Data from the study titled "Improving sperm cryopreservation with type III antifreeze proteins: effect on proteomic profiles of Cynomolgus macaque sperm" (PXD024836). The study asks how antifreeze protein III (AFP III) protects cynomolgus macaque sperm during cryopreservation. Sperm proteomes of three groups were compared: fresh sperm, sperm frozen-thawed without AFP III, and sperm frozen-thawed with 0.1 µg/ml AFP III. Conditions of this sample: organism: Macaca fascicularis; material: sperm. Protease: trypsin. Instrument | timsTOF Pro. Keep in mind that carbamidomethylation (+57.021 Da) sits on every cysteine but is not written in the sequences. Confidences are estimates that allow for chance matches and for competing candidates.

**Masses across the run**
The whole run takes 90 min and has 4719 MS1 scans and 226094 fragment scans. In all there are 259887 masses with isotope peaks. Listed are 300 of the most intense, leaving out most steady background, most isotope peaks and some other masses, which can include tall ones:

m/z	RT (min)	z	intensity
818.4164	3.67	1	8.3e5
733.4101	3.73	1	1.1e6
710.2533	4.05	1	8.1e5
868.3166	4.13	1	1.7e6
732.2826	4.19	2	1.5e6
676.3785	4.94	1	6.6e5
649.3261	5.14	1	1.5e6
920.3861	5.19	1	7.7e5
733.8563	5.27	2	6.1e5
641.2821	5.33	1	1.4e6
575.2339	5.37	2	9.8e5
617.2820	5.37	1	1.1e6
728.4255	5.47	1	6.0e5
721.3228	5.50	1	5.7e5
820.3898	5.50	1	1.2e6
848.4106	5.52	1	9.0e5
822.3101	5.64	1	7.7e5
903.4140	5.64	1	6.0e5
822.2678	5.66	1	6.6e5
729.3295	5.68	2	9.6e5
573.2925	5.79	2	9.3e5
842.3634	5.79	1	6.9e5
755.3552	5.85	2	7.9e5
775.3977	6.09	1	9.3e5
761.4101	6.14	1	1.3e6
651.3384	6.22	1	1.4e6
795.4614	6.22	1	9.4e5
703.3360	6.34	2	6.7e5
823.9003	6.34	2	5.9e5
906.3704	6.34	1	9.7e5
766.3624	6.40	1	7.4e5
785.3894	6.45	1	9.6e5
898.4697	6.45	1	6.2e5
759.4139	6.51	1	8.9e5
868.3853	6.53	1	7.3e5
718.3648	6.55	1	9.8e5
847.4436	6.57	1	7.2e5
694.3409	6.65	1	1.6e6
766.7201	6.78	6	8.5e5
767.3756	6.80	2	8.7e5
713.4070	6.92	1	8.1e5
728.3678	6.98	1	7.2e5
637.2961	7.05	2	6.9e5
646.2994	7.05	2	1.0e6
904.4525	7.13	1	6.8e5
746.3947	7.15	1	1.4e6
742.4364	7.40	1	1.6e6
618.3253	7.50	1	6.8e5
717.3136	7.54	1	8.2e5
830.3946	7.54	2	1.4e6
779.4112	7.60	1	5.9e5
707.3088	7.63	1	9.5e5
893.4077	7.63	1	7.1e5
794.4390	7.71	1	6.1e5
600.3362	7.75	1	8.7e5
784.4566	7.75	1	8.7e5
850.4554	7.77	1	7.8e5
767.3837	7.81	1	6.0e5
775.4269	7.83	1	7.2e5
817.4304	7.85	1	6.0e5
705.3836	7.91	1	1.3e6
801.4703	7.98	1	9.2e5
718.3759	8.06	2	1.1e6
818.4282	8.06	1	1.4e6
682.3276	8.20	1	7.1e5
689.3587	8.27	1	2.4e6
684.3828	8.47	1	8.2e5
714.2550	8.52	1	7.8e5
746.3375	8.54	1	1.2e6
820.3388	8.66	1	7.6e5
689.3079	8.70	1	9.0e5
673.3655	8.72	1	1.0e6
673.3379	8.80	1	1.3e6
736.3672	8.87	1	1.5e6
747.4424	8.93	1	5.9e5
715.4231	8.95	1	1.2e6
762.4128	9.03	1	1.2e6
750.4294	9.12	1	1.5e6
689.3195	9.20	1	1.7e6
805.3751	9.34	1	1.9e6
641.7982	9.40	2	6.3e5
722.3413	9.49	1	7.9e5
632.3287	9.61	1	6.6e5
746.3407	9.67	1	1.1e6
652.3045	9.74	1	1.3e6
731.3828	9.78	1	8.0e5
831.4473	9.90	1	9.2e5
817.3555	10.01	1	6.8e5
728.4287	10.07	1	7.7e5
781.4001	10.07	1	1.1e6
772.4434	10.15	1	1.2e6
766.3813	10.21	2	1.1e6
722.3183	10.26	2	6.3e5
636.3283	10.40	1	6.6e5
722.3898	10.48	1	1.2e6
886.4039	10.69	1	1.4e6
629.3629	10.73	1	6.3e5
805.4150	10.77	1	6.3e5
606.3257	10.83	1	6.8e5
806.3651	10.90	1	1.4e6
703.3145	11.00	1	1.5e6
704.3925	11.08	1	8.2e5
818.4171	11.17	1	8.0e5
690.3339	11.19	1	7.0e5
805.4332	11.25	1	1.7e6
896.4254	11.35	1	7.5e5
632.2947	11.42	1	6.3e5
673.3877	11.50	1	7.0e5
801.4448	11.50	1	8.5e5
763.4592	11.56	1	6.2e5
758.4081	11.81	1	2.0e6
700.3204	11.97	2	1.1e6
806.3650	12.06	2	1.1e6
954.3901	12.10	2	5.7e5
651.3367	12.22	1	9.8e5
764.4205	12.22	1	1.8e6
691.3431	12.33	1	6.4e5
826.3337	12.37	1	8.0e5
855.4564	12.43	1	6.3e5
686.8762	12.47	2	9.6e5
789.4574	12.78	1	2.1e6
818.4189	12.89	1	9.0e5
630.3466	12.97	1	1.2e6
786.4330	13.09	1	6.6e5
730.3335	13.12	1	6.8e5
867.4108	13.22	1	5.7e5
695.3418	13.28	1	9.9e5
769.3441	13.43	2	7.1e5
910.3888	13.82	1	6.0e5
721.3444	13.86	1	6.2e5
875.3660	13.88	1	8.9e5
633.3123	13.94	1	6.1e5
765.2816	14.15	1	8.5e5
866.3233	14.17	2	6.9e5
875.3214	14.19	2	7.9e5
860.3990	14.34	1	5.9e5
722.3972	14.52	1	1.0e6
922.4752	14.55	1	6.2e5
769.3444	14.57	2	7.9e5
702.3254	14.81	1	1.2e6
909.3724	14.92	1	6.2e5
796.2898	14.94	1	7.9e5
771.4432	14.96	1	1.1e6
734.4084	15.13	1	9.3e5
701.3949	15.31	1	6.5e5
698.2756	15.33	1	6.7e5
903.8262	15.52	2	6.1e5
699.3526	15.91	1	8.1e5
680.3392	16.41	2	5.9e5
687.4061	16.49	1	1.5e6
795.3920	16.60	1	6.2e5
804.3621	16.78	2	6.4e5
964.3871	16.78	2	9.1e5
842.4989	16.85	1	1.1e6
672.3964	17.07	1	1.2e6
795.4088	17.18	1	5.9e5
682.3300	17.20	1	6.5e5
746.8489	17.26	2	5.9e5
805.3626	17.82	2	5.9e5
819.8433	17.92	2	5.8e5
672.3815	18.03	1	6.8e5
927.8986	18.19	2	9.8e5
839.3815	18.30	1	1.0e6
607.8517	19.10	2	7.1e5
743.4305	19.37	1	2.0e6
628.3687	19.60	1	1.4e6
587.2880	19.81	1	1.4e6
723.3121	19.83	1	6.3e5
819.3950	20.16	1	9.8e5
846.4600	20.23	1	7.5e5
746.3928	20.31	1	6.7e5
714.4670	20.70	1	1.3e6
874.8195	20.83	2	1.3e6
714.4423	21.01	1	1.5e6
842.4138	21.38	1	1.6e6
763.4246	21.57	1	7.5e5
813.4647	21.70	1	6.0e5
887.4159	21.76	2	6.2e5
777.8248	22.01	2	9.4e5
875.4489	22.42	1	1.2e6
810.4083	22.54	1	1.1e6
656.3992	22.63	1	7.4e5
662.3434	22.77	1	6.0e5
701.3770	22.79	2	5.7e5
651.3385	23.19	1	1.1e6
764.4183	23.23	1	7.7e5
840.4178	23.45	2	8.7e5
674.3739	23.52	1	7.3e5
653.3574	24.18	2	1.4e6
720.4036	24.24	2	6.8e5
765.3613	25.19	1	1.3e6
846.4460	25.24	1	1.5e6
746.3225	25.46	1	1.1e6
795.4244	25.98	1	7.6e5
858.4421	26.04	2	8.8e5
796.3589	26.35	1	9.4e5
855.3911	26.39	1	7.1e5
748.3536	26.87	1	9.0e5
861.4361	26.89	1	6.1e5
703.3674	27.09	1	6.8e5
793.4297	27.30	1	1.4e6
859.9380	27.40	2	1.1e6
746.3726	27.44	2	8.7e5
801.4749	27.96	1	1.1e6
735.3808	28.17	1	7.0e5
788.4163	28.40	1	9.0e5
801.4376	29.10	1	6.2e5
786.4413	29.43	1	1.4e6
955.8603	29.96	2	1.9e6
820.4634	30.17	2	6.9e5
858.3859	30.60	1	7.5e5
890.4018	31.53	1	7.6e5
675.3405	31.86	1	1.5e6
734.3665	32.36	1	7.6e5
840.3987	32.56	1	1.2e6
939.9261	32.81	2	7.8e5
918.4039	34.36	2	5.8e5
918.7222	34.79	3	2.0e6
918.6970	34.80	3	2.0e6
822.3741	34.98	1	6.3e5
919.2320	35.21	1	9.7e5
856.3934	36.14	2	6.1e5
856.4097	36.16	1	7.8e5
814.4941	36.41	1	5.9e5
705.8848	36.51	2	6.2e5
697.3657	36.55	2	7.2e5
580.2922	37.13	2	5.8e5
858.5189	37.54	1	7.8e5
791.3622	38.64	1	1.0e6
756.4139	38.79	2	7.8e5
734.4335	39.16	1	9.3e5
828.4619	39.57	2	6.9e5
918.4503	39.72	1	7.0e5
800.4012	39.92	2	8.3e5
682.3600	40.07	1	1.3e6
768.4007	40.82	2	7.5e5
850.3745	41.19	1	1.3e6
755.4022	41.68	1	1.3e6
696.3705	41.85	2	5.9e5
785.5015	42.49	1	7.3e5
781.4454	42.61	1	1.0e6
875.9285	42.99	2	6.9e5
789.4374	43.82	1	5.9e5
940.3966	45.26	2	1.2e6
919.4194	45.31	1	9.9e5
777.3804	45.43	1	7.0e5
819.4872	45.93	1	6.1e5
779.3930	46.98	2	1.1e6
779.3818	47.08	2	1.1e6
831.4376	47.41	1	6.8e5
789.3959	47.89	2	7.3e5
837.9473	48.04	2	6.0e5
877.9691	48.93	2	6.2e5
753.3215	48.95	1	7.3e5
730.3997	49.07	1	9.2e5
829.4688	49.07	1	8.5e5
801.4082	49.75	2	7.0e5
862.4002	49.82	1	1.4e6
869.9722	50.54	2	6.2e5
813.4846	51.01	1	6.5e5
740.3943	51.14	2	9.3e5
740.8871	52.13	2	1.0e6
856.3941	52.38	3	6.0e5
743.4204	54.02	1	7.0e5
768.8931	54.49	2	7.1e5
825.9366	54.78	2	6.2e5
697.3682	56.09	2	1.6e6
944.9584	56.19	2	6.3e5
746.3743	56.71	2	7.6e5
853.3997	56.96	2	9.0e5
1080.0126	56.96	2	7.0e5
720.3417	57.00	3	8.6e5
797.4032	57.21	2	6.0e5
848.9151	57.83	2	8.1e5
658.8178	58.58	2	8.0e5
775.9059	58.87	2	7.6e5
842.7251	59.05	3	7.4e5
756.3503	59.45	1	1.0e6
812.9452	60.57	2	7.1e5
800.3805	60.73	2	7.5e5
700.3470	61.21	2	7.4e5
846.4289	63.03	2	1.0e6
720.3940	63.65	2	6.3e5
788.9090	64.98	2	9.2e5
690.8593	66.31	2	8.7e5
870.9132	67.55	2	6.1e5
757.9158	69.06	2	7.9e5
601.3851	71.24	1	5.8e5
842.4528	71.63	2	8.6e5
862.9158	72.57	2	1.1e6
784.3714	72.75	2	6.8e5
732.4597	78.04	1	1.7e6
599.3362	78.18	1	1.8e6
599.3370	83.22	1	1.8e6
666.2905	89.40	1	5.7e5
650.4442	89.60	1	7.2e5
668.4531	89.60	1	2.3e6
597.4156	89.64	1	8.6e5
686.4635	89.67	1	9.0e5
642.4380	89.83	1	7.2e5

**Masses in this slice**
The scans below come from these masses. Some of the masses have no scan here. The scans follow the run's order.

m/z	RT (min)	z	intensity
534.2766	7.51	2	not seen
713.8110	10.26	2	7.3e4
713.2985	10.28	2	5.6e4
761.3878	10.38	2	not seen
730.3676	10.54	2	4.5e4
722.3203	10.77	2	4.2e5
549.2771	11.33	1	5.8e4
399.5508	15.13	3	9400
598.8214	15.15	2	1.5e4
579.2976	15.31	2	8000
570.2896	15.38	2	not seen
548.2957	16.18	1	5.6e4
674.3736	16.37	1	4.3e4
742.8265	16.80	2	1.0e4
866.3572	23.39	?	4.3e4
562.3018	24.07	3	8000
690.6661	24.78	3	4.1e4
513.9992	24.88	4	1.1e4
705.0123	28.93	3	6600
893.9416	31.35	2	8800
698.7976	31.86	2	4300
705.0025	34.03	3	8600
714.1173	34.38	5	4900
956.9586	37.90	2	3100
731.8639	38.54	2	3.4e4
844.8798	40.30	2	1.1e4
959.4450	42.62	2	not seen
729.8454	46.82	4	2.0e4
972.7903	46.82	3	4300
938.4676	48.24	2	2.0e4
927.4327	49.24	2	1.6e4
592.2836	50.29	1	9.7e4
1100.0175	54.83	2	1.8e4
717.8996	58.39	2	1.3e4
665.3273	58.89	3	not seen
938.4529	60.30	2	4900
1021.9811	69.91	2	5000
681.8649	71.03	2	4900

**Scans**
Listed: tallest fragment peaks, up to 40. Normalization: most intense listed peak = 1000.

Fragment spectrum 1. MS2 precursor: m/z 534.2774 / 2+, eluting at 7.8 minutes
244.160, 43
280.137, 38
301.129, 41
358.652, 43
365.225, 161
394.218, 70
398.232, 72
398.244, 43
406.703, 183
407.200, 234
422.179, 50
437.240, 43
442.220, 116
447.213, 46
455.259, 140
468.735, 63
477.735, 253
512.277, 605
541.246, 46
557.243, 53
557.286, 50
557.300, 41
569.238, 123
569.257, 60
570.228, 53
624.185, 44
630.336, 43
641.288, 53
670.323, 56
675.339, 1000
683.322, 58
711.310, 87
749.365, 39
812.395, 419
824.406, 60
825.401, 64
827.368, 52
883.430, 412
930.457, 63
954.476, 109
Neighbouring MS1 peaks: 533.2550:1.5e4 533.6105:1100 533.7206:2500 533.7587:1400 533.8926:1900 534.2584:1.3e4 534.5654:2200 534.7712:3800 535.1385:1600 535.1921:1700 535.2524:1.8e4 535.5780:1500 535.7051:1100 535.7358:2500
Candidate: IAAHYGGPGPK
Certainty: firm, 99%
Fragment assignments:
* 244.160 = y2+
* 280.137 = AAH internal
* 398.232 = y4+
* 406.703 = y8++
* 442.220 = y9++
* 455.259 = y5+
* 477.735 = y10++
* 512.277 = y6+
* 670.323 = b7+
* 675.339 = y7+
* 749.365 = b8-H2O+
* 812.395 = y8+
* 824.406 = b9+
* 883.430 = y9+
* 954.476 = y10+

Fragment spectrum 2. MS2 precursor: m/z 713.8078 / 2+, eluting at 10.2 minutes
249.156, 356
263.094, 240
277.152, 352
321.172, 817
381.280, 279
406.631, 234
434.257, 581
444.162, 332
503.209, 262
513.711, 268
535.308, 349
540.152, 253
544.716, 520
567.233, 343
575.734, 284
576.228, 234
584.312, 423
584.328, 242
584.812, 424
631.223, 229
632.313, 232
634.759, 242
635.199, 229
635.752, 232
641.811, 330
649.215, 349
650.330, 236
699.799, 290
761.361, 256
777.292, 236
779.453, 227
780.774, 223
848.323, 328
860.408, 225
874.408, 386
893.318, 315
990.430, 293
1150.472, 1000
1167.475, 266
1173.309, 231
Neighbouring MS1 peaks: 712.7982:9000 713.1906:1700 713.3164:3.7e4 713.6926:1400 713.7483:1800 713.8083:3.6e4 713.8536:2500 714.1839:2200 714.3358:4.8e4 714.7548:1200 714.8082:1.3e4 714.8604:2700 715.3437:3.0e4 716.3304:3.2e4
Candidate: YICDNQ[Ammonia-loss]DTISSK
Certainty: speculative, 35%
Runners-up: YICDN[Ammonia-loss]QDTISSK (speculative, 35%)
Fragment assignments under the best match:
* 249.156 = a2+
* 277.152 = b2+
* 321.172 = y3+
* 434.257 = y4+
* 535.308 = y5+
* 575.734 = y10++
* 632.313 = y6-H2O+
* 650.330 = y6+
* 761.361 = y7+
* 990.430 = y9+

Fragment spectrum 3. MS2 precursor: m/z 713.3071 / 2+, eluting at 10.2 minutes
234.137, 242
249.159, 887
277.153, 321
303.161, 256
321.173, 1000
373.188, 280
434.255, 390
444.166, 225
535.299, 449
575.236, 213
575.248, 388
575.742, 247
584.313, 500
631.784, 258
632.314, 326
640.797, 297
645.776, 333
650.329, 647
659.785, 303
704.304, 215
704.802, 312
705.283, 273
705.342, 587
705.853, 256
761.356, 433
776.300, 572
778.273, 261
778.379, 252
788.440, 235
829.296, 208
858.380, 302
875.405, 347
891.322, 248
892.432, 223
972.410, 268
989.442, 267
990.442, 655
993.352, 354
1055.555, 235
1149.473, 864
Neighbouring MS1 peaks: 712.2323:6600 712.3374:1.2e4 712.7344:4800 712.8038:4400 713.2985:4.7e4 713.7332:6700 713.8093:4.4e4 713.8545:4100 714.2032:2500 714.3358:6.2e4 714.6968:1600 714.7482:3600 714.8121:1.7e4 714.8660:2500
Candidate: YICD[Dehydrated]NQDTISSK
Certainty: good, 90%
Fragment assignments:
* 249.159 = a2+
* 277.153 = b2+
* 303.161 = y3-H2O+
* 321.173 = y3+
* 434.255 = y4+
* 535.299 = y5+
* 575.248 = y10++
* 631.784 = y11++
* 632.314 = y6-H2O+
* 650.329 = y6+
* 704.304 = parent-H2O++
* 704.802 = parent-NH3++
* 761.356 = y7-NH3+
* 776.300 = b6+
* 778.379 = y7+
* 875.405 = y8-NH3+
* 891.322 = b7+
* 892.432 = y8+
* 972.410 = y9-NH3+
* 989.442 = y9+
* 1149.473 = y10+

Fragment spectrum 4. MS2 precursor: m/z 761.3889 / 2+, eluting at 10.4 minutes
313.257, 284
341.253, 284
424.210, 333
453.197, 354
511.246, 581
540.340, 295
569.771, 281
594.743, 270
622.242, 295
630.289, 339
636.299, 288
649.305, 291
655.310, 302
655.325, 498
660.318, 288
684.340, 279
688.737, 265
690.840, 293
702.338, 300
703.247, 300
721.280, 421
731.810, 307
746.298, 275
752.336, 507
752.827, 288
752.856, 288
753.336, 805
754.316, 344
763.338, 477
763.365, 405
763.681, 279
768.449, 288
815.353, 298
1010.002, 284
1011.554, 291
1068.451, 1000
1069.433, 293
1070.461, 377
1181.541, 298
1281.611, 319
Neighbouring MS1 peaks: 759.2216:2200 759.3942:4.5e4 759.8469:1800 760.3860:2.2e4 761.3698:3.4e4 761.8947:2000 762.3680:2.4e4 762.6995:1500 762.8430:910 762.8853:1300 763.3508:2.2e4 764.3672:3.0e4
Candidate: KIVLGQEQDSYGGK
Certainty: fair, 65%
Fragment assignments:
* 313.257 = a3+
* 341.253 = b3+
* 424.210 = y4+
* 511.246 = y5+
* 768.449 = b7+
* 1011.554 = b9+
* 1068.451 = y10+
* 1181.541 = y11+

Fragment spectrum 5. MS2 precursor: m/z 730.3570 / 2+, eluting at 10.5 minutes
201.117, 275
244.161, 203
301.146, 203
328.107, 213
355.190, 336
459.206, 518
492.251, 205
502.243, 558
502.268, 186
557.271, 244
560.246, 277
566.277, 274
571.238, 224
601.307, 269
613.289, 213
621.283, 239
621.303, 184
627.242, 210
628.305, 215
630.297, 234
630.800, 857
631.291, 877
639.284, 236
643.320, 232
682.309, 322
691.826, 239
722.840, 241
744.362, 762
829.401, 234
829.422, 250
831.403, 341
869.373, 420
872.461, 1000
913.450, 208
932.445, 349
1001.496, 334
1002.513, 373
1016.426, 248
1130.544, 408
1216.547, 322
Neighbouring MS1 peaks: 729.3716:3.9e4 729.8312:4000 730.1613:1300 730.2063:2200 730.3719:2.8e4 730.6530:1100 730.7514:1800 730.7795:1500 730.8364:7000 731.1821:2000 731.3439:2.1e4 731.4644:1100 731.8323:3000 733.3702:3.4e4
Candidate: SLEEEKIEEEPK
Certainty: tentative, 50%
Runners-up: SLEEEKLEEEPK (tentative, 50%)
Fragment assignments under the best match:
* 244.161 = y2+
* 355.190 = y3-H2O+
* 459.206 = b4+
* 492.251 = y8-H2O++
* 502.243 = y4+
* 557.271 = y9-NH3++
* 621.303 = y10-H2O++
* 630.297 = y10++
* 631.291 = y5+
* 744.362 = y6+
* 829.422 = b7+
* 872.461 = y7+
* 1001.496 = y8+
* 1130.544 = y9+
* 1216.547 = b10+

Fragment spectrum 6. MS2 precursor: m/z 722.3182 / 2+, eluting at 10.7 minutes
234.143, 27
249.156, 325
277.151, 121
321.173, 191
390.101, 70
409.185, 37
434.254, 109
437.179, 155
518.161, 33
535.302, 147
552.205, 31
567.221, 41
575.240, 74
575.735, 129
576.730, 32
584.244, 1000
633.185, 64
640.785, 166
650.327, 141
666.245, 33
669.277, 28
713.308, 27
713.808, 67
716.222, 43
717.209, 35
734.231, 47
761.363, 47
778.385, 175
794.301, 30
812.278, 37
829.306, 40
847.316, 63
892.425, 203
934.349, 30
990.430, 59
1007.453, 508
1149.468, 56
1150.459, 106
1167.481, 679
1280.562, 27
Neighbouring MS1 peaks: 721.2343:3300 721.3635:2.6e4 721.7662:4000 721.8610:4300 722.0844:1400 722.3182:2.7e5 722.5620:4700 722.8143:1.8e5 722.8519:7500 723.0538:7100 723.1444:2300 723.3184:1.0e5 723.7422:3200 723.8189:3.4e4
Compared with scan 3, this peptide measures about 18.02 Da heavier. Recurring here: scan 3's b2+, y3+, y4+, y5+, y6+, y7+ and y8+. Moved by the same mass, divided by the ion's charge: scan 3's y9+ to 1007.453, y10+ to 1167.481, y11++ to 640.785.
Candidate: YICDNQDTISSK
Certainty: firm, 99%
Fragment assignments:
* 234.143 = y2+
* 249.156 = a2+
* 277.151 = b2+
* 321.173 = y3+
* 390.101 = CDN internal
* 409.185 = a3+
* 434.254 = y4+
* 437.179 = b3+
* 518.161 = CDNQ internal
* 535.302 = y5+
* 552.205 = b4+
* 575.240 = y10-H2O++
* 575.735 = y10-NH3++
* 584.244 = y10++
* 640.785 = y11++
* 650.327 = y6+
* 666.245 = b5+
* 713.308 = parent-H2O++
* 713.808 = parent-NH3++
* 761.363 = y7-NH3+
* 778.385 = y7+
* 794.301 = b6+
* 892.425 = y8+
* 990.430 = y9-NH3+
* 1007.453 = y9+
* 1149.468 = y10-H2O+
* 1150.459 = y10-NH3+
* 1167.481 = y10+
* 1280.562 = y11+

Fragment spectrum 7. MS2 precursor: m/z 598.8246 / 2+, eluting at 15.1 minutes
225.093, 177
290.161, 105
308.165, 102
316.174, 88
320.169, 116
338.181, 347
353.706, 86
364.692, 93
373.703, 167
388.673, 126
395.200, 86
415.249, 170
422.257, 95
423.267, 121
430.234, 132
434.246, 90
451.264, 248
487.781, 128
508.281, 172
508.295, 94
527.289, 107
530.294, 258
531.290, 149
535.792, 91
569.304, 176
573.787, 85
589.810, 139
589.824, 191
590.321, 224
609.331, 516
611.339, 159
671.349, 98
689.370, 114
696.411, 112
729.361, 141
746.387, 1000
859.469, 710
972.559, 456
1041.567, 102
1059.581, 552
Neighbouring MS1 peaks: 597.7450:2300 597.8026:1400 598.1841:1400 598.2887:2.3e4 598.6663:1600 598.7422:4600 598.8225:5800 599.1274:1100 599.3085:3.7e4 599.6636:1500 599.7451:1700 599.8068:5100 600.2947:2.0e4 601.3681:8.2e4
Candidate: HSLLHTLYGR
Certainty: firm, 99%
Fragment assignments:
* 225.093 = b2+
* 320.169 = b3-H2O+
* 338.181 = b3+
* 364.692 = y6-H2O++
* 373.703 = y6++
* 395.200 = y3+
* 423.267 = a4+
* 430.234 = y7++
* 451.264 = b4+
* 508.281 = y4+
* 530.294 = y9++
* 589.824 = parent-H2O++
* 590.321 = parent-NH3++
* 609.331 = y5+
* 671.349 = b6-H2O+
* 689.370 = b6+
* 729.361 = y6-NH3+
* 746.387 = y6+
* 859.469 = y7+
* 972.559 = y8+
* 1041.567 = y9-H2O+
* 1059.581 = y9+

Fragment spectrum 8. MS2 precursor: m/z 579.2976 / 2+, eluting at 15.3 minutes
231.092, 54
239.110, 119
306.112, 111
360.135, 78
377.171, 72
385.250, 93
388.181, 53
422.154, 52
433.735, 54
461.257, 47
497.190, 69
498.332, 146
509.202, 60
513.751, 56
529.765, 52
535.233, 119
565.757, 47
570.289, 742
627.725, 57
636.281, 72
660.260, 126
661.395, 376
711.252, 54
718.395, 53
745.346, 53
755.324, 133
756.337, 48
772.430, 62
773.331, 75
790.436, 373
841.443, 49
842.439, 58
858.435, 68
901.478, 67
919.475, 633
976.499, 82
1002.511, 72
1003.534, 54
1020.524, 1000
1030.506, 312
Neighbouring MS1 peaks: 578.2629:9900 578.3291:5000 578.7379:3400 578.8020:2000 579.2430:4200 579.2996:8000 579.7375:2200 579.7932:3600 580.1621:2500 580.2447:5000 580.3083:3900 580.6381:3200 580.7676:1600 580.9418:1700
Candidate: HTEEYLLPR
Certainty: firm, 99%
Fragment assignments:
* 239.110 = b2+
* 360.135 = TEE internal
* 385.250 = y3+
* 497.190 = b4+
* 498.332 = y4+
* 535.233 = EEYL internal
* 570.289 = parent-H2O++
* 660.260 = b5+
* 661.395 = y5+
* 745.346 = a6+
* 755.324 = b6-H2O+
* 772.430 = y6-H2O+
* 773.331 = b6+
* 790.436 = y6+
* 919.475 = y7+
* 1002.511 = y8-H2O+
* 1020.524 = y8+

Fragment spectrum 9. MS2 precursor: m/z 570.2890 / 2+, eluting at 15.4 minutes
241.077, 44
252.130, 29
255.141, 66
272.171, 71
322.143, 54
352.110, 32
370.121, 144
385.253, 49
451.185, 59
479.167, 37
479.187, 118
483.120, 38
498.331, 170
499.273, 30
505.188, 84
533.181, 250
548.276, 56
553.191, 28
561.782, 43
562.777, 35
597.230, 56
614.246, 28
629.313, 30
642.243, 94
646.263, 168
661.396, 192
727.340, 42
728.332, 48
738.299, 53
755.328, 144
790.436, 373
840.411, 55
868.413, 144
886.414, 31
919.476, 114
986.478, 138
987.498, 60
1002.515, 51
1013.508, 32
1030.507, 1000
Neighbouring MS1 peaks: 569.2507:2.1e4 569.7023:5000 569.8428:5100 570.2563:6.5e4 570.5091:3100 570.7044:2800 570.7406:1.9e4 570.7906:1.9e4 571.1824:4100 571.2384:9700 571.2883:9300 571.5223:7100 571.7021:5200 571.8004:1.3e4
Compared with scan 8, the neutral mass is about 18.02 Da lighter. Shared peaks include that scan's y3+, y4+, y5+, y6+ and y7+. Shifted by that mass: that scan's b5+ to 642.243, b6+ to 755.328, y8+ to 1002.515.
Candidate: HT[Dehydrated]EEYLLPR
Certainty: good, 90%
Fragment assignments:
* 255.141 = y2-NH3+
* 272.171 = y2+
* 322.143 = a3+
* 385.253 = y3+
* 479.187 = b4+
* 498.331 = y4+
* 505.188 = T[Dehydrated]EEY internal
* 561.782 = parent-NH3++
* 642.243 = b5+
* 661.396 = y5+
* 755.328 = b6+
* 790.436 = y6+
* 840.411 = a7+
* 868.413 = b7+
* 919.476 = y7+
* 1002.515 = y8+

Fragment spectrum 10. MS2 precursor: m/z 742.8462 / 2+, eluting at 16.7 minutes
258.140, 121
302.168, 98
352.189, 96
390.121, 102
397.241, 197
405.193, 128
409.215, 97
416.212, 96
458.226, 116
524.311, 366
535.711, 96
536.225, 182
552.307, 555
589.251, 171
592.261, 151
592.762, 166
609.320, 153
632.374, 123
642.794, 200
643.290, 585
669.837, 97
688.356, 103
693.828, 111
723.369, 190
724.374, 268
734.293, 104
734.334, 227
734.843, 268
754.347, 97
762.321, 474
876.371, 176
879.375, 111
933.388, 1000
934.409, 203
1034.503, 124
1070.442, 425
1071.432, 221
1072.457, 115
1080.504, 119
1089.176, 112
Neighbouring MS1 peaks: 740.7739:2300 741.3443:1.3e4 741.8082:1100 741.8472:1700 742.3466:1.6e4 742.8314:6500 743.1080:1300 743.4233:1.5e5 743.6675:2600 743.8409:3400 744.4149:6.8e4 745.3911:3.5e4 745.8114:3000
Candidate: SLTLHGNPMEEEK
Certainty: firm, 99%
Fragment assignments:
* 258.140 = y2-H2O+
* 302.168 = b3+
* 397.241 = b4-H2O+
* 405.193 = y3+
* 409.215 = TLHG internal
* 524.311 = a5+
* 552.307 = b5+
* 592.261 = y10++
* 592.762 = y10++ 13C
* 609.320 = b6+
* 642.794 = y11++
* 723.369 = b7+
* 734.334 = parent-NH3++
* 762.321 = y6+
* 876.371 = y7+
* 933.388 = y8+
* 1070.442 = y9+
* 1080.504 = b10+

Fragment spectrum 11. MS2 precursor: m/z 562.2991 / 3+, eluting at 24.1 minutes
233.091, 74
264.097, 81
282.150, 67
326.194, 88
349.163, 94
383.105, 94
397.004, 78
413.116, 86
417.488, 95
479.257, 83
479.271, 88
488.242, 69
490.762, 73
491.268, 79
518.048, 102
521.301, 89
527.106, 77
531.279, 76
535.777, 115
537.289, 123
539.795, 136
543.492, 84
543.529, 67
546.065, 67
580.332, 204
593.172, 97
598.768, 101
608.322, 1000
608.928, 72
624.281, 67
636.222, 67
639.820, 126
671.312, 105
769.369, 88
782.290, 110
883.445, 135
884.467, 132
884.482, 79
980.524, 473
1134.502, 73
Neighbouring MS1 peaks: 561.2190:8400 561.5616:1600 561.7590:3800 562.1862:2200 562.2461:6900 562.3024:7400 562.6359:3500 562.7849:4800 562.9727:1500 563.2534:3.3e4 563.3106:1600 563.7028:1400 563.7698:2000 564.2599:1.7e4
Candidate: RPPWAPPPQHNFLK
Certainty: good, 90%
Fragment assignments:
* 490.762 = y8++
* 491.268 = y8++ 13C
* 521.301 = y4+
* 537.289 = b4+
* 580.332 = a5+
* 608.322 = b5+
* 624.281 = PQHNF internal
* 639.820 = b11++
* 980.524 = y8+

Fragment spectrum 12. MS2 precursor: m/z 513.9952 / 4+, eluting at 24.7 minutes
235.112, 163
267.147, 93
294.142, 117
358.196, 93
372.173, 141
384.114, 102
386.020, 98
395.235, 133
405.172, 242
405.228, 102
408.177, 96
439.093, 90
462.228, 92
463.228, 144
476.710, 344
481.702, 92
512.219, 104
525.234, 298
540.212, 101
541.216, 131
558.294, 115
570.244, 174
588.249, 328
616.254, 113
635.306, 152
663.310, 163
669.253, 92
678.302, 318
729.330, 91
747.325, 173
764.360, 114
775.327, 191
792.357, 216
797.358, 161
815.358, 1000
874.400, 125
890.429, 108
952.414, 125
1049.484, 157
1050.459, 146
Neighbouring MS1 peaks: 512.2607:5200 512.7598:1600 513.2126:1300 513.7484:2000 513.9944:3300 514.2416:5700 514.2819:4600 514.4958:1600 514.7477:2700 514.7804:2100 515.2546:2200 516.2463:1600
Candidate: KFFQ[Ammonia-loss]EEVIPHHSEWEK
Certainty: speculative, 35%
Fragment assignments:
* 372.173 = PHH internal
* 395.235 = a3+
* 405.228 = b3-H2O+
* 408.177 = y6++
* 462.228 = y3+
* 476.710 = y7++
* 525.234 = y8++
* 540.212 = HSEW internal
* 588.249 = PHHSE internal
* 635.306 = a5+
* 663.310 = b5+
* 678.302 = y5+
* 775.327 = b6-NH3+
* 792.357 = b6+
* 797.358 = y6-H2O+
* 815.358 = y6+
* 874.400 = b7-NH3+
* 952.414 = y7+

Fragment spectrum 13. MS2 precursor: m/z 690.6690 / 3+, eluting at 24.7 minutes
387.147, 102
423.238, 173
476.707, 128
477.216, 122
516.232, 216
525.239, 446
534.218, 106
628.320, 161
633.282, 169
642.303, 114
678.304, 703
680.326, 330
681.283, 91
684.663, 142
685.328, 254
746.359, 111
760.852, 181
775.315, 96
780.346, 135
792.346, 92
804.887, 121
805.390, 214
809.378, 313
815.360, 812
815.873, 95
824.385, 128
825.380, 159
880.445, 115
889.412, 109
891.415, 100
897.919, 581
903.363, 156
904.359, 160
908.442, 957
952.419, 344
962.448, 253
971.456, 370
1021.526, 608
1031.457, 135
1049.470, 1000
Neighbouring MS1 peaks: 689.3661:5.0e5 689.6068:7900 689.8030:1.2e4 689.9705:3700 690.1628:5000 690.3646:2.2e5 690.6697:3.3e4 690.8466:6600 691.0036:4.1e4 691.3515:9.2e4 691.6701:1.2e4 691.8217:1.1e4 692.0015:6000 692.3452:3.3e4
Candidate: KFFQEEVIPHHSEWEK
Certainty: firm, 99%
Fragment assignments:
* 387.147 = QEE internal
* 423.238 = b3+
* 516.232 = y8-H2O++
* 525.239 = y8++
* 534.218 = FQEE internal
* 628.320 = b10++
* 678.304 = y5+
* 684.663 = parent-H2O+++
* 792.346 = b6-NH3+
* 804.887 = b13++
* 805.390 = b13++ 13C
* 809.378 = b6+
* 815.360 = y6+
* 815.873 = y13-NH3++
* 824.385 = y13++
* 880.445 = a7+
* 889.412 = b14-NH3++
* 891.415 = b7-NH3+
* 897.919 = b14++
* 908.442 = b7+
* 952.419 = y7+
* 962.448 = b15++
* 971.456 = y15++
* 1021.526 = b8+
* 1031.457 = y8-H2O+
* 1049.470 = y8+

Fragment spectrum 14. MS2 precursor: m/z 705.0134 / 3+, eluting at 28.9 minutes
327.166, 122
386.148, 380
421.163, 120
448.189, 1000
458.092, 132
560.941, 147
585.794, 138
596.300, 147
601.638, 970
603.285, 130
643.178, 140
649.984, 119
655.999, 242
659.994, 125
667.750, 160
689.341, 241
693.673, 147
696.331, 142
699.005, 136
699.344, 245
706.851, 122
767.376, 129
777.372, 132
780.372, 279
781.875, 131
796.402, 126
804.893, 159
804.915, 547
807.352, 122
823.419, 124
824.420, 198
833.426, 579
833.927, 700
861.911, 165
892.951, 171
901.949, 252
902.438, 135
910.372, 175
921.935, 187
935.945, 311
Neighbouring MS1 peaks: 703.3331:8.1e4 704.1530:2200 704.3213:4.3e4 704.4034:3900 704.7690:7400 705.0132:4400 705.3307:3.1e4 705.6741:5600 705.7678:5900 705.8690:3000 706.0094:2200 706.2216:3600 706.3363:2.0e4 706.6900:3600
Candidate: FYHGPGNLGIRPDQTSEPK
Certainty: tentative, 60%
Fragment assignments:
* 601.638 = y17+++
* 689.341 = y6+
* 699.005 = parent-H2O+++
* 699.344 = parent-NH3+++
* 796.402 = y15-NH3++
* 804.915 = y15++
* 824.420 = y16-H2O++
* 833.426 = y16++
* 833.927 = y16++ 13C
* 861.911 = b16-H2O++
* 892.951 = y17-H2O++
* 901.949 = y17++

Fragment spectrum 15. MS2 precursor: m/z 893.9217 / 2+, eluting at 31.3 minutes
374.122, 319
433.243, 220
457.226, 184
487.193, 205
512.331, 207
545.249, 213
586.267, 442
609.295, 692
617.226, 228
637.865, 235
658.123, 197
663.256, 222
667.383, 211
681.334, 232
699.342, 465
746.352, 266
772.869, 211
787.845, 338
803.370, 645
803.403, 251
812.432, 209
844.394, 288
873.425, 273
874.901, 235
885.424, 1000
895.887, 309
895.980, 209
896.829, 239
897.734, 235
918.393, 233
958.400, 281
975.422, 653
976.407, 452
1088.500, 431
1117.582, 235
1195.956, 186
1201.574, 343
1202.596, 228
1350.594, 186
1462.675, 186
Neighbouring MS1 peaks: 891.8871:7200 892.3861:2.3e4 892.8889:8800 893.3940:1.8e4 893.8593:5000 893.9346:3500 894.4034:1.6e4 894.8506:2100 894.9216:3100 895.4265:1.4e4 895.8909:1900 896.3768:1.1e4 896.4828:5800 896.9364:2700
Candidate: VIDEELLGDGHSYSPR
Certainty: firm, 99%
Fragment assignments:
* 457.226 = b4+
* 586.267 = b5+
* 609.295 = y5+
* 681.334 = b6-H2O+
* 699.342 = b6+
* 746.352 = y6+
* 787.845 = y14++
* 803.370 = y7+
* 812.432 = b7+
* 844.394 = y15++
* 885.424 = parent-NH3++
* 918.393 = y8+
* 958.400 = y9-NH3+
* 975.422 = y9+
* 1088.500 = y10+
* 1201.574 = y11+

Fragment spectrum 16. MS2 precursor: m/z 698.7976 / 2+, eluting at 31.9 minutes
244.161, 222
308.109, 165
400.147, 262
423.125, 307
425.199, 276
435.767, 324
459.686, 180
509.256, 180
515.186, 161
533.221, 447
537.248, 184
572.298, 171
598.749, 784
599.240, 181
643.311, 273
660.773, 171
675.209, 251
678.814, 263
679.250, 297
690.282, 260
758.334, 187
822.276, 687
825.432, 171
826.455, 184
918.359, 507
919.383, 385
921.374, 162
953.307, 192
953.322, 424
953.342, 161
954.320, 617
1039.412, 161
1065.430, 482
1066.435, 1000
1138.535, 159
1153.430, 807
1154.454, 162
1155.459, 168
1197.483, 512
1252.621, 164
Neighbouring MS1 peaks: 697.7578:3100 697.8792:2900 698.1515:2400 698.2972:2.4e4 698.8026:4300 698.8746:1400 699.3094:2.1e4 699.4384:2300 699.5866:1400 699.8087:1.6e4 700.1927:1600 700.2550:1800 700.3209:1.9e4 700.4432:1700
Candidate: SLMFCDFHDPK
Certainty: firm, 99%
Fragment assignments:
* 244.161 = y2+
* 423.125 = FCD internal
* 459.686 = y7++
* 533.221 = y8++
* 643.311 = y5+
* 690.282 = parent-NH3++
* 758.334 = y6+
* 918.359 = y7+
* 1065.430 = y8+
* 1153.430 = b9+

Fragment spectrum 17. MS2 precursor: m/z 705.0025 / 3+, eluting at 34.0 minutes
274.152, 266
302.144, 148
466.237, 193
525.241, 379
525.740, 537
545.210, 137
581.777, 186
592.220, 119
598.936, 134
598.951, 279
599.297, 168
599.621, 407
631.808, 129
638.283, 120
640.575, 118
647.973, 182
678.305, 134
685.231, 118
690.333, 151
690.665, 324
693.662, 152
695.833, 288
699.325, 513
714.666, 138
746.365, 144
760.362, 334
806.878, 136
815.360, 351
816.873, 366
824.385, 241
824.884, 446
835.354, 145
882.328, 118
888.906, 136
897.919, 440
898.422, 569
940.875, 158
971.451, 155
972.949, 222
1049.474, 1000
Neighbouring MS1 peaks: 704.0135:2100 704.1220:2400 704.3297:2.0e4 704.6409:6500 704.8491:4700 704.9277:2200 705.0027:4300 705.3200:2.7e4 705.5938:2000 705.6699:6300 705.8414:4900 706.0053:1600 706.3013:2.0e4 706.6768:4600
Against scan 13, the neutral mass is about 43.00 Da heavier. The peaks in common include scan 13's y5+, y6+, y8+, y8++, y13++ and y15++. Shifted by that mass: that scan's b3+ to 466.237.
Candidate: K[Carbamyl]FFQEEVIPHHSEWEK
Certainty: good, 90%
Fragment assignments:
* 302.144 = b2-NH3+
* 466.237 = b3+
* 525.241 = y8++
* 581.777 = y9++
* 598.951 = y14+++
* 647.973 = y15+++
* 678.305 = y5+
* 695.833 = y11++
* 699.325 = parent-NH3+++
* 760.362 = y12++
* 815.360 = y6+
* 824.385 = y13++
* 824.884 = y13++ 13C
* 835.354 = b6-NH3+
* 888.906 = y14-H2O++
* 897.919 = y14++
* 898.422 = y14++ 13C
* 971.451 = y15++
* 1049.474 = y8+

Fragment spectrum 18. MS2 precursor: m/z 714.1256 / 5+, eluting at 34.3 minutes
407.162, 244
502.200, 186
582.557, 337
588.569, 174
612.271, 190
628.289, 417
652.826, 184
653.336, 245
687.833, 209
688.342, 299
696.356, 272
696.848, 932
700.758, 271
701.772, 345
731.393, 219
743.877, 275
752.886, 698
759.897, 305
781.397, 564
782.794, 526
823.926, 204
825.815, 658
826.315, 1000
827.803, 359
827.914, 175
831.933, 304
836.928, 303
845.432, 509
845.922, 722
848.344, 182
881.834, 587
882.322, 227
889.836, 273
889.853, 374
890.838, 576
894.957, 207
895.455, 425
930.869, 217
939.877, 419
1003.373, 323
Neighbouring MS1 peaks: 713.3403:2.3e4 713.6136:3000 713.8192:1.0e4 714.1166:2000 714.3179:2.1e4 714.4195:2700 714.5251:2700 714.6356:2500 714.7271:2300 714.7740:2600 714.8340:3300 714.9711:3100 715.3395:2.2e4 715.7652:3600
Candidate: ENAHDK[Carbamyl]IRPISSIGQVQSYMEHHCNNSTDR
Certainty: speculative, 35%
Fragment assignments:
* 502.200 = y8++
* 652.826 = b11++
* 687.833 = b12-NH3++
* 696.356 = b12++
* 700.758 = y11++
* 743.877 = b13-H2O++
* 752.886 = b13++
* 781.397 = b14++
* 825.815 = y13++
* 826.315 = y13++ 13C
* 836.928 = b15-NH3++
* 845.432 = b15++
* 848.344 = y7-H2O+
* 889.853 = y14++
* 894.957 = b16++
* 895.455 = b16++ 13C
* 930.869 = y15-NH3++
* 1003.373 = y8+

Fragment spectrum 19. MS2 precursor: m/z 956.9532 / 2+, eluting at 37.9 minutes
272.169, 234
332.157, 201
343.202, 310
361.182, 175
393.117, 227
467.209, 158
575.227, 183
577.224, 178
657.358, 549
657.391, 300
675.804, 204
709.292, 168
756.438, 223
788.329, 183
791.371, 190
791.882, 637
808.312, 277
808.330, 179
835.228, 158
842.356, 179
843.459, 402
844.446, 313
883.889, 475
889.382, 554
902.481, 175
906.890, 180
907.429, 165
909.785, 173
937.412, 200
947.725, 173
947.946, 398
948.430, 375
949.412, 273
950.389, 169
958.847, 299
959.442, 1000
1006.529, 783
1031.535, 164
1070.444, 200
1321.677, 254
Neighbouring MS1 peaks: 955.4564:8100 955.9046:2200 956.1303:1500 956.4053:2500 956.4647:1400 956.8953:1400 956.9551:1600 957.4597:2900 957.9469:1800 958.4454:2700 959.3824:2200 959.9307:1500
Candidate: TMVTCGGTVYSVGGSIAPR
Certainty: good, 90%
Fragment assignments:
* 272.169 = y2+
* 332.157 = b3+
* 343.202 = y3+
* 575.227 = b5-H2O+
* 657.358 = y7+
* 756.438 = y8+
* 791.371 = y16++
* 808.330 = b8+
* 843.459 = y9+
* 889.382 = b9-H2O+
* 947.946 = parent-H2O++
* 948.430 = parent-NH3++
* 1006.529 = y10+
* 1070.444 = b10+

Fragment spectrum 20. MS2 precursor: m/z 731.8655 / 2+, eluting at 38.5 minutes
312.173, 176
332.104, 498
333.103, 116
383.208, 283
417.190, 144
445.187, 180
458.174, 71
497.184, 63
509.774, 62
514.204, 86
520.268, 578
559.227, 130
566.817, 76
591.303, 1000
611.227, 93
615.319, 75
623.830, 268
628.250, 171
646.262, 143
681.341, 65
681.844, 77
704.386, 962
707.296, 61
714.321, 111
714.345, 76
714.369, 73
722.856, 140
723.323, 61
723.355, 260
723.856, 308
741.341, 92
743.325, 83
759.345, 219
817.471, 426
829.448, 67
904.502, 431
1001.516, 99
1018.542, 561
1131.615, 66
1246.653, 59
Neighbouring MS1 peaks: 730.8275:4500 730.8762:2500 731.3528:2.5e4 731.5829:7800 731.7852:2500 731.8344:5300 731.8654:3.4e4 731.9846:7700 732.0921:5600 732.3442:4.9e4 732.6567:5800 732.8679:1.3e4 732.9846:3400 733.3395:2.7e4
Candidate: TDDLNSLIAHAHR
Certainty: firm, 99%
Fragment assignments:
* 312.173 = y2+
* 332.104 = b3+
* 383.208 = y3+
* 417.190 = a4+
* 445.187 = b4+
* 509.774 = y9++
* 520.268 = y4+
* 559.227 = b5+
* 591.303 = y5+
* 615.319 = y11-NH3++
* 623.830 = y11++
* 628.250 = b6-H2O+
* 646.262 = b6+
* 681.341 = y12++
* 681.844 = y12++ 13C
* 704.386 = y6+
* 722.856 = parent-H2O++
* 723.355 = parent-NH3++
* 723.856 = parent-NH3++ 13C
* 741.341 = b7-H2O+
* 759.345 = b7+
* 817.471 = y7+
* 904.502 = y8+
* 1001.516 = y9-NH3+
* 1018.542 = y9+
* 1131.615 = y10+
* 1246.653 = y11+

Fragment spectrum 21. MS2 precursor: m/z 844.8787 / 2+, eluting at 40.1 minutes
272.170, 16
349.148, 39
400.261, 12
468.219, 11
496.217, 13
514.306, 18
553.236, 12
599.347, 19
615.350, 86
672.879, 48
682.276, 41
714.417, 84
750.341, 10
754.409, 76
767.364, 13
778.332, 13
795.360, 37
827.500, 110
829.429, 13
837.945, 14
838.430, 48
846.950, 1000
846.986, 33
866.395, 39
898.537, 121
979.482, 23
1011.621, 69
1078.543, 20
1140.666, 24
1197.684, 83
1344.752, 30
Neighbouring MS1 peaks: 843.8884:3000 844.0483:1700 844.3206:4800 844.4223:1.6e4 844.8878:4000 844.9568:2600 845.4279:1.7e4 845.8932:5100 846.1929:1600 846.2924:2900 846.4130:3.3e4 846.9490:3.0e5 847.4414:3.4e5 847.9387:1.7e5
Candidate: FFVMGITSYGHGCGR
Certainty: tentative, 60%
Fragment assignments: none

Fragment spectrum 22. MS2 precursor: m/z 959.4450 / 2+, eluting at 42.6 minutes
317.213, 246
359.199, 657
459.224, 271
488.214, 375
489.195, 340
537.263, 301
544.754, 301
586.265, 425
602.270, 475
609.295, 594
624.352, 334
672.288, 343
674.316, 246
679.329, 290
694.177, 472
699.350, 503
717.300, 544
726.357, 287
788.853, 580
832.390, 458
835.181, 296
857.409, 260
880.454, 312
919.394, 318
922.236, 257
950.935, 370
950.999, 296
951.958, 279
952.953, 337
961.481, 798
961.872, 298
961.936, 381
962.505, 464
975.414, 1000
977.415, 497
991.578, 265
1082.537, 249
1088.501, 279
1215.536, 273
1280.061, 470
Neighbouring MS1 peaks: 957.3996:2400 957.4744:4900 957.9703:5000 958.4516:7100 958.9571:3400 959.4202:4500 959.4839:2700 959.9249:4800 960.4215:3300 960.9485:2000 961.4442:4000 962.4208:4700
Relative to scan 15, the neutral mass is about 131.05 Da heavier. Recurring here: scan 15's y5+, y9+ and y10+. Moved by the same mass: scan 15's b5+ to 717.300 (b6+ here).
Candidate: MVIDEELLGDGHSYSPR
Certainty: fair, 70%
Fragment assignments:
* 359.199 = y3+
* 459.224 = b4+
* 488.214 = y9++
* 544.754 = y10++
* 609.295 = y5+
* 717.300 = b6+
* 950.935 = parent-NH3++
* 975.414 = y9+
* 1088.501 = y10+

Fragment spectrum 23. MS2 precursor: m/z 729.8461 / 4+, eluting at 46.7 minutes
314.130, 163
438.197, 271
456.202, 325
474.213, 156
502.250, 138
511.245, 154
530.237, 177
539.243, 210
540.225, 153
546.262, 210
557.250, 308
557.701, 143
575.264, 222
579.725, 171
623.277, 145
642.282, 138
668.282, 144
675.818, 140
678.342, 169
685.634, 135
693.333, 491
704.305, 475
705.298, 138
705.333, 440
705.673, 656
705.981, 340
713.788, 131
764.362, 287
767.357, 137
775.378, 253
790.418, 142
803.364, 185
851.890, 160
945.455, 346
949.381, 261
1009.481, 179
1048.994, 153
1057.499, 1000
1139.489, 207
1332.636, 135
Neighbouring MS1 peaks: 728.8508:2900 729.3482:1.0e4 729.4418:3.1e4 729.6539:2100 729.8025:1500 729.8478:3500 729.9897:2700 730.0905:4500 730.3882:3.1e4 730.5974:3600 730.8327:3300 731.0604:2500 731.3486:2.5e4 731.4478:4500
Candidate: VEGSTTEVPEGLQLHTVGCGTAFDFHK
Certainty: good, 90%
Fragment assignments:
* 456.202 = b5-H2O+
* 474.213 = b5+
* 546.262 = y4+
* 557.250 = b6-H2O+
* 575.264 = b6+
* 693.333 = y5+
* 704.305 = b7+
* 705.333 = y19+++
* 705.673 = y19+++ 13C
* 764.362 = y6+
* 775.378 = a8+
* 803.364 = b8+
* 1048.994 = y19-NH3++
* 1057.499 = y19++
* 1139.489 = y10+

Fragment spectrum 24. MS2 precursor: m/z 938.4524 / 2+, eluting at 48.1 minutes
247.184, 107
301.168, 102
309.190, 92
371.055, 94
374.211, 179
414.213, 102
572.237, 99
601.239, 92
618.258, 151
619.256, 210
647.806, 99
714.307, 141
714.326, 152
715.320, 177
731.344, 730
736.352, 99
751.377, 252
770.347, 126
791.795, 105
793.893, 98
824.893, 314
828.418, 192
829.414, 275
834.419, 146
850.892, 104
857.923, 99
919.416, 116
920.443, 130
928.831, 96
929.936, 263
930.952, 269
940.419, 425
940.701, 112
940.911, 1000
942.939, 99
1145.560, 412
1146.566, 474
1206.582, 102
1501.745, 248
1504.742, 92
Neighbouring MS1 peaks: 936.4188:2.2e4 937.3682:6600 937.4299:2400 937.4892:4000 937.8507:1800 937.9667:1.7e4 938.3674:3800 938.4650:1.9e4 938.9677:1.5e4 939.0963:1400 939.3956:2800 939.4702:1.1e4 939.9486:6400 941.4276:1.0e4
Candidate: YGPWNLPQSGYSHLTR
Certainty: good, 90%
Fragment assignments:
* 414.213 = WNL internal
* 601.239 = b5-NH3+
* 618.258 = b5+
* 714.326 = b6-NH3+
* 731.344 = b6+
* 828.418 = y14++
* 920.443 = y8+
* 929.936 = parent-NH3++
* 1145.560 = y10+
* 1146.566 = y10+ 13C

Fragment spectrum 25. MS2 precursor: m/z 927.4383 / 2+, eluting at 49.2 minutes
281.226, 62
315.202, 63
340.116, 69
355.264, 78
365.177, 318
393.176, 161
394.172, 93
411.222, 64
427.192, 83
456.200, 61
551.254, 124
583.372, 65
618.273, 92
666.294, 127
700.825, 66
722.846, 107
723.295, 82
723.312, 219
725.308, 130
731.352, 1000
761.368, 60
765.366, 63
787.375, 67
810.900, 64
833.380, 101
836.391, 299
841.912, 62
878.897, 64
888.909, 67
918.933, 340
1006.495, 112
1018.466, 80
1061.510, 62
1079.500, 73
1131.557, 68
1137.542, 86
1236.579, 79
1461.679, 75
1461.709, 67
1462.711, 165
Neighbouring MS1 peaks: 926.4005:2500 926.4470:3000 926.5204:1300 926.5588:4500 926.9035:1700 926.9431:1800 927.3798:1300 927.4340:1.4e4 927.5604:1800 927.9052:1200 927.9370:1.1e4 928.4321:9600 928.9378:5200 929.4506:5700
Candidate: ATGYPQTEGLLGDCMLK
Certainty: good, 90%
Fragment assignments:
* 365.177 = a4+
* 393.176 = b4+
* 551.254 = y4+
* 618.273 = b6+
* 666.294 = y5+
* 722.846 = y13-NH3++
* 723.312 = y6+
* 731.352 = y13++
* 836.391 = y7+
* 918.933 = parent-NH3++
* 1006.495 = y9+
* 1018.466 = b10+
* 1131.557 = b11+
* 1236.579 = y11+
* 1461.709 = y13+

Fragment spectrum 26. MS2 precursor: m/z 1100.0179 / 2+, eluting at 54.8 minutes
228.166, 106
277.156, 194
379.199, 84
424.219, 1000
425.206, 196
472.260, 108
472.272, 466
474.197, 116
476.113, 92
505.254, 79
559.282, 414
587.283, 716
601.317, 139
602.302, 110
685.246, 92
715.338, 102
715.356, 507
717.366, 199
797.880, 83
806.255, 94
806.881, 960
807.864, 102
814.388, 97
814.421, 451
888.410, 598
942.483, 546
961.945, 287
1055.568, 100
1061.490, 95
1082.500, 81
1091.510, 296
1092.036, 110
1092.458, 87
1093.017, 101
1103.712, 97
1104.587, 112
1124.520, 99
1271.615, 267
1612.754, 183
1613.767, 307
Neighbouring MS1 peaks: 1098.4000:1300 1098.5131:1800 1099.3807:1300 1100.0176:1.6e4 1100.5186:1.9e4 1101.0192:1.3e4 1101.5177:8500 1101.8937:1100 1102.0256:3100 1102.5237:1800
Candidate: IYFYPEDDTIQVNEPEVK
Certainty: firm, 99%
Fragment assignments:
* 277.156 = b2+
* 424.219 = b3+
* 472.272 = y4+
* 474.197 = YFY internal
* 559.282 = a4+
* 587.283 = b4+
* 601.317 = y5+
* 715.356 = y6+
* 797.880 = y14-H2O++
* 806.881 = y14++
* 814.421 = y7+
* 888.410 = y15++
* 942.483 = y8+
* 961.945 = y16++
* 1055.568 = y9+
* 1091.510 = parent-NH3++
* 1612.754 = y14+
* 1613.767 = y14+ 13C

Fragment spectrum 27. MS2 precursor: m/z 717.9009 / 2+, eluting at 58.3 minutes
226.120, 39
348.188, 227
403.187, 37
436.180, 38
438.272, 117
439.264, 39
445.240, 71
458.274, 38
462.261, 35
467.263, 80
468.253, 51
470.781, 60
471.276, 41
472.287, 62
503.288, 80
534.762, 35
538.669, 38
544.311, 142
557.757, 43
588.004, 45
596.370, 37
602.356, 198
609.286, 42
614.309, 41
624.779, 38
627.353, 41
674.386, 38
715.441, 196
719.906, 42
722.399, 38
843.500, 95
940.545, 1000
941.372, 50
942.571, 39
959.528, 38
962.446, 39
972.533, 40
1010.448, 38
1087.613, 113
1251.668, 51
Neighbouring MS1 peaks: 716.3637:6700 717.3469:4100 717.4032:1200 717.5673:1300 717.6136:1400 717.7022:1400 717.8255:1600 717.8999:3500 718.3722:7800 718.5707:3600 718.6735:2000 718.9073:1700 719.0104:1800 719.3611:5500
Candidate: IAYFPQIVSVAAR
Certainty: firm, 99%
Fragment assignments:
* 348.188 = b3+
* 462.261 = y9-NH3++
* 470.781 = y9++
* 503.288 = y5+
* 544.311 = y10++
* 602.356 = y6+
* 715.441 = y7+
* 843.500 = y8+
* 940.545 = y9+
* 1087.613 = y10+

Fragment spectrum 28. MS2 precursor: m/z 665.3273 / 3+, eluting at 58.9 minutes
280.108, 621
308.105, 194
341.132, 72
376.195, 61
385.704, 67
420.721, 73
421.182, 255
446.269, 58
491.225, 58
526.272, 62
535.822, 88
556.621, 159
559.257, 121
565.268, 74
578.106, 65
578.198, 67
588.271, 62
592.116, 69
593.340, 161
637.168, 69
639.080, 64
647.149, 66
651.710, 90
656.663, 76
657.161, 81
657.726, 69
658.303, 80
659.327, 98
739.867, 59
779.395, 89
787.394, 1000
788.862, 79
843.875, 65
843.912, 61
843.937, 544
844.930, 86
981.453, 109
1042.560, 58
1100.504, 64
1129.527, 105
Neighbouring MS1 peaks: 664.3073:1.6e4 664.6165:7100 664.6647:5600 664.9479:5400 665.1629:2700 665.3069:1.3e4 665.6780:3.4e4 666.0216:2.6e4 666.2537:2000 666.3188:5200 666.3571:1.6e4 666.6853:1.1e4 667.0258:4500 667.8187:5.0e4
Candidate: CFIPSRPEEVGEFWLK
Certainty: good, 85%
Fragment assignments:
* 280.108 = a2+
* 308.105 = b2+
* 421.182 = b3+
* 446.269 = y3+
* 593.340 = y4+
* 659.327 = parent-H2O+++
* 779.395 = y6+
* 787.394 = y13++
* 843.937 = y14++

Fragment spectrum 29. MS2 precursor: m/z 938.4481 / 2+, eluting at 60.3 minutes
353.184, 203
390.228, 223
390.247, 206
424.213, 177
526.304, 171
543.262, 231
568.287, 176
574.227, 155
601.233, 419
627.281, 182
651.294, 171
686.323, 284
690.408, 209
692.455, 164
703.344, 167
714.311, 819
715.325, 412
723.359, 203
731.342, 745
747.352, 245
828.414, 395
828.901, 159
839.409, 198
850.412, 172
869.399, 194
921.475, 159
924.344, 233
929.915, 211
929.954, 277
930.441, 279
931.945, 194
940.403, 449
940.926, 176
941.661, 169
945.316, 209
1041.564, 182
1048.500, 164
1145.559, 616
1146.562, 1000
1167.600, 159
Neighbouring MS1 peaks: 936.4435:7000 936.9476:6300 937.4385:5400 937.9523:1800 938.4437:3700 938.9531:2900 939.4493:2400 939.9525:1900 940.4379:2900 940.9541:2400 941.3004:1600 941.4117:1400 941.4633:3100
Same precursor as scan 24, but 12 min later. The peaks in common include that scan's b6+, y10+ and y14++.
Candidate: YGPWNLPQSGYSHLTR
Certainty: tentative, 60%
Fragment assignments:
* 526.304 = y4+
* 601.233 = b5-NH3+
* 703.344 = a6+
* 714.311 = b6-NH3+
* 731.342 = b6+
* 828.414 = y14++
* 1048.500 = y9+
* 1145.559 = y10+

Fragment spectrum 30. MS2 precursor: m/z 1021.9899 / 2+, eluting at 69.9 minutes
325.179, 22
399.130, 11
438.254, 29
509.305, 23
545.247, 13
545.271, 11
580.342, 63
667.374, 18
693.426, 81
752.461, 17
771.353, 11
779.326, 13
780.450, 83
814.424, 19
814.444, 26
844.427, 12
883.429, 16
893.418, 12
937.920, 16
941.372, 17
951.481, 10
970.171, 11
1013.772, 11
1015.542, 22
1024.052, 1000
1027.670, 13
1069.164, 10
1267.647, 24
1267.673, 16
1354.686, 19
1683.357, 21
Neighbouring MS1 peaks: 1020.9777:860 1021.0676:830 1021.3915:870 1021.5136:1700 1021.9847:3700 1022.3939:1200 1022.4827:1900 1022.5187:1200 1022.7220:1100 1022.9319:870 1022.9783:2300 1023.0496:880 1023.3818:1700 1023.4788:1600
Candidate: REM[Oxidation]SAQGPVAWFHAQRR
Certainty: tentative, 60%
Fragment assignments:
* 667.374 = y5+
* 814.444 = y6+
* 1267.673 = y10+

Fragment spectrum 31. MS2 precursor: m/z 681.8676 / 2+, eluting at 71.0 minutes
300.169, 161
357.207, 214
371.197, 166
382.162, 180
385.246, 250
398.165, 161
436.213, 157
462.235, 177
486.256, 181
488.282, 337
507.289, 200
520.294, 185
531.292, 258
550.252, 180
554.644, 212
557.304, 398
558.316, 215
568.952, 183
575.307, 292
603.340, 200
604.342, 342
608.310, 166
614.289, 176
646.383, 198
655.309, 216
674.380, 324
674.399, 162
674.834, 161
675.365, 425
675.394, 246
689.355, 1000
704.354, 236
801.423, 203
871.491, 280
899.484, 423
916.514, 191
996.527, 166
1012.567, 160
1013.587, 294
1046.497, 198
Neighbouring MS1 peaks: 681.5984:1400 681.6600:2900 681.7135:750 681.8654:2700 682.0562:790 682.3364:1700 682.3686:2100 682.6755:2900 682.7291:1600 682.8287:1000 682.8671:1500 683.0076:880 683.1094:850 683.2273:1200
Candidate: LVSGVFAPQIFAN
Certainty: fair, 80%
Fragment assignments:
* 357.207 = b4+
* 603.340 = b6+
* 646.383 = a7+
* 674.380 = b7+
* 689.355 = y6+
* 871.491 = a9+
* 899.484 = b9+
* 1012.567 = b10+

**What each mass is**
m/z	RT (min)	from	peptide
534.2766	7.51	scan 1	IAAHYGGPGPK
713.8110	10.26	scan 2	YICDNQ[Ammonia-loss]DTISSK (only a guess)
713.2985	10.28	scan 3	YICD[Dehydrated]NQDTISSK
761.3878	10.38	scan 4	KIVLGQEQDSYGGK (uncertain)
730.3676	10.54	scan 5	SLEEEKIEEEPK (I or L uncertain)
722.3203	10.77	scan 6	YICDNQDTISSK
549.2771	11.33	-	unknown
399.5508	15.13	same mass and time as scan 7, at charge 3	HSLLHTLYGR
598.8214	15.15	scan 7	HSLLHTLYGR
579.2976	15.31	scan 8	HTEEYLLPR
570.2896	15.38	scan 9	HT[Dehydrated]EEYLLPR
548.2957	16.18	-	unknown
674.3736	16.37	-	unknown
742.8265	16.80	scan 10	SLTLHGNPMEEEK
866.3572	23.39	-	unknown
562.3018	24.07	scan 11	RPPWAPPPQHNFLK
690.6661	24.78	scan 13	KFFQEEVIPHHSEWEK
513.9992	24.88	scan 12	KFFQ[Ammonia-loss]EEVIPHHSEWEK (only a guess)
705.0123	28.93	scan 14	FYHGPGNLGIRPDQTSEPK (uncertain)
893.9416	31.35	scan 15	VIDEELLGDGHSYSPR
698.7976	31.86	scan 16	SLMFCDFHDPK
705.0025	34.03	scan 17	K[Carbamyl]FFQEEVIPHHSEWEK
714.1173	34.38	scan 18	ENAHDK[Carbamyl]IRPISSIGQVQSYMEHHCNNSTDR (only a guess)
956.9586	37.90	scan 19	TMVTCGGTVYSVGGSIAPR
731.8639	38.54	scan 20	TDDLNSLIAHAHR
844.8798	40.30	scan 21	FFVMGITSYGHGCGR (uncertain)
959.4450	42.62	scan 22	MVIDEELLGDGHSYSPR (uncertain)
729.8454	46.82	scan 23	VEGSTTEVPEGLQLHTVGCGTAFDFHK
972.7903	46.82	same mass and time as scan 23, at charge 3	VEGSTTEVPEGLQLHTVGCGTAFDFHK
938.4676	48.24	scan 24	YGPWNLPQSGYSHLTR
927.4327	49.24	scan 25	ATGYPQTEGLLGDCMLK
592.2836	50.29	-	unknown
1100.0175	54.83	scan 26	IYFYPEDDTIQVNEPEVK
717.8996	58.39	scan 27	IAYFPQIVSVAAR
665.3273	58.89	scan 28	CFIPSRPEEVGEFWLK
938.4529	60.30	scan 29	YGPWNLPQSGYSHLTR (uncertain)
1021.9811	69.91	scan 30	REM[Oxidation]SAQGPVAWFHAQRR (uncertain)
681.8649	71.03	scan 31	LVSGVFAPQIFAN (uncertain)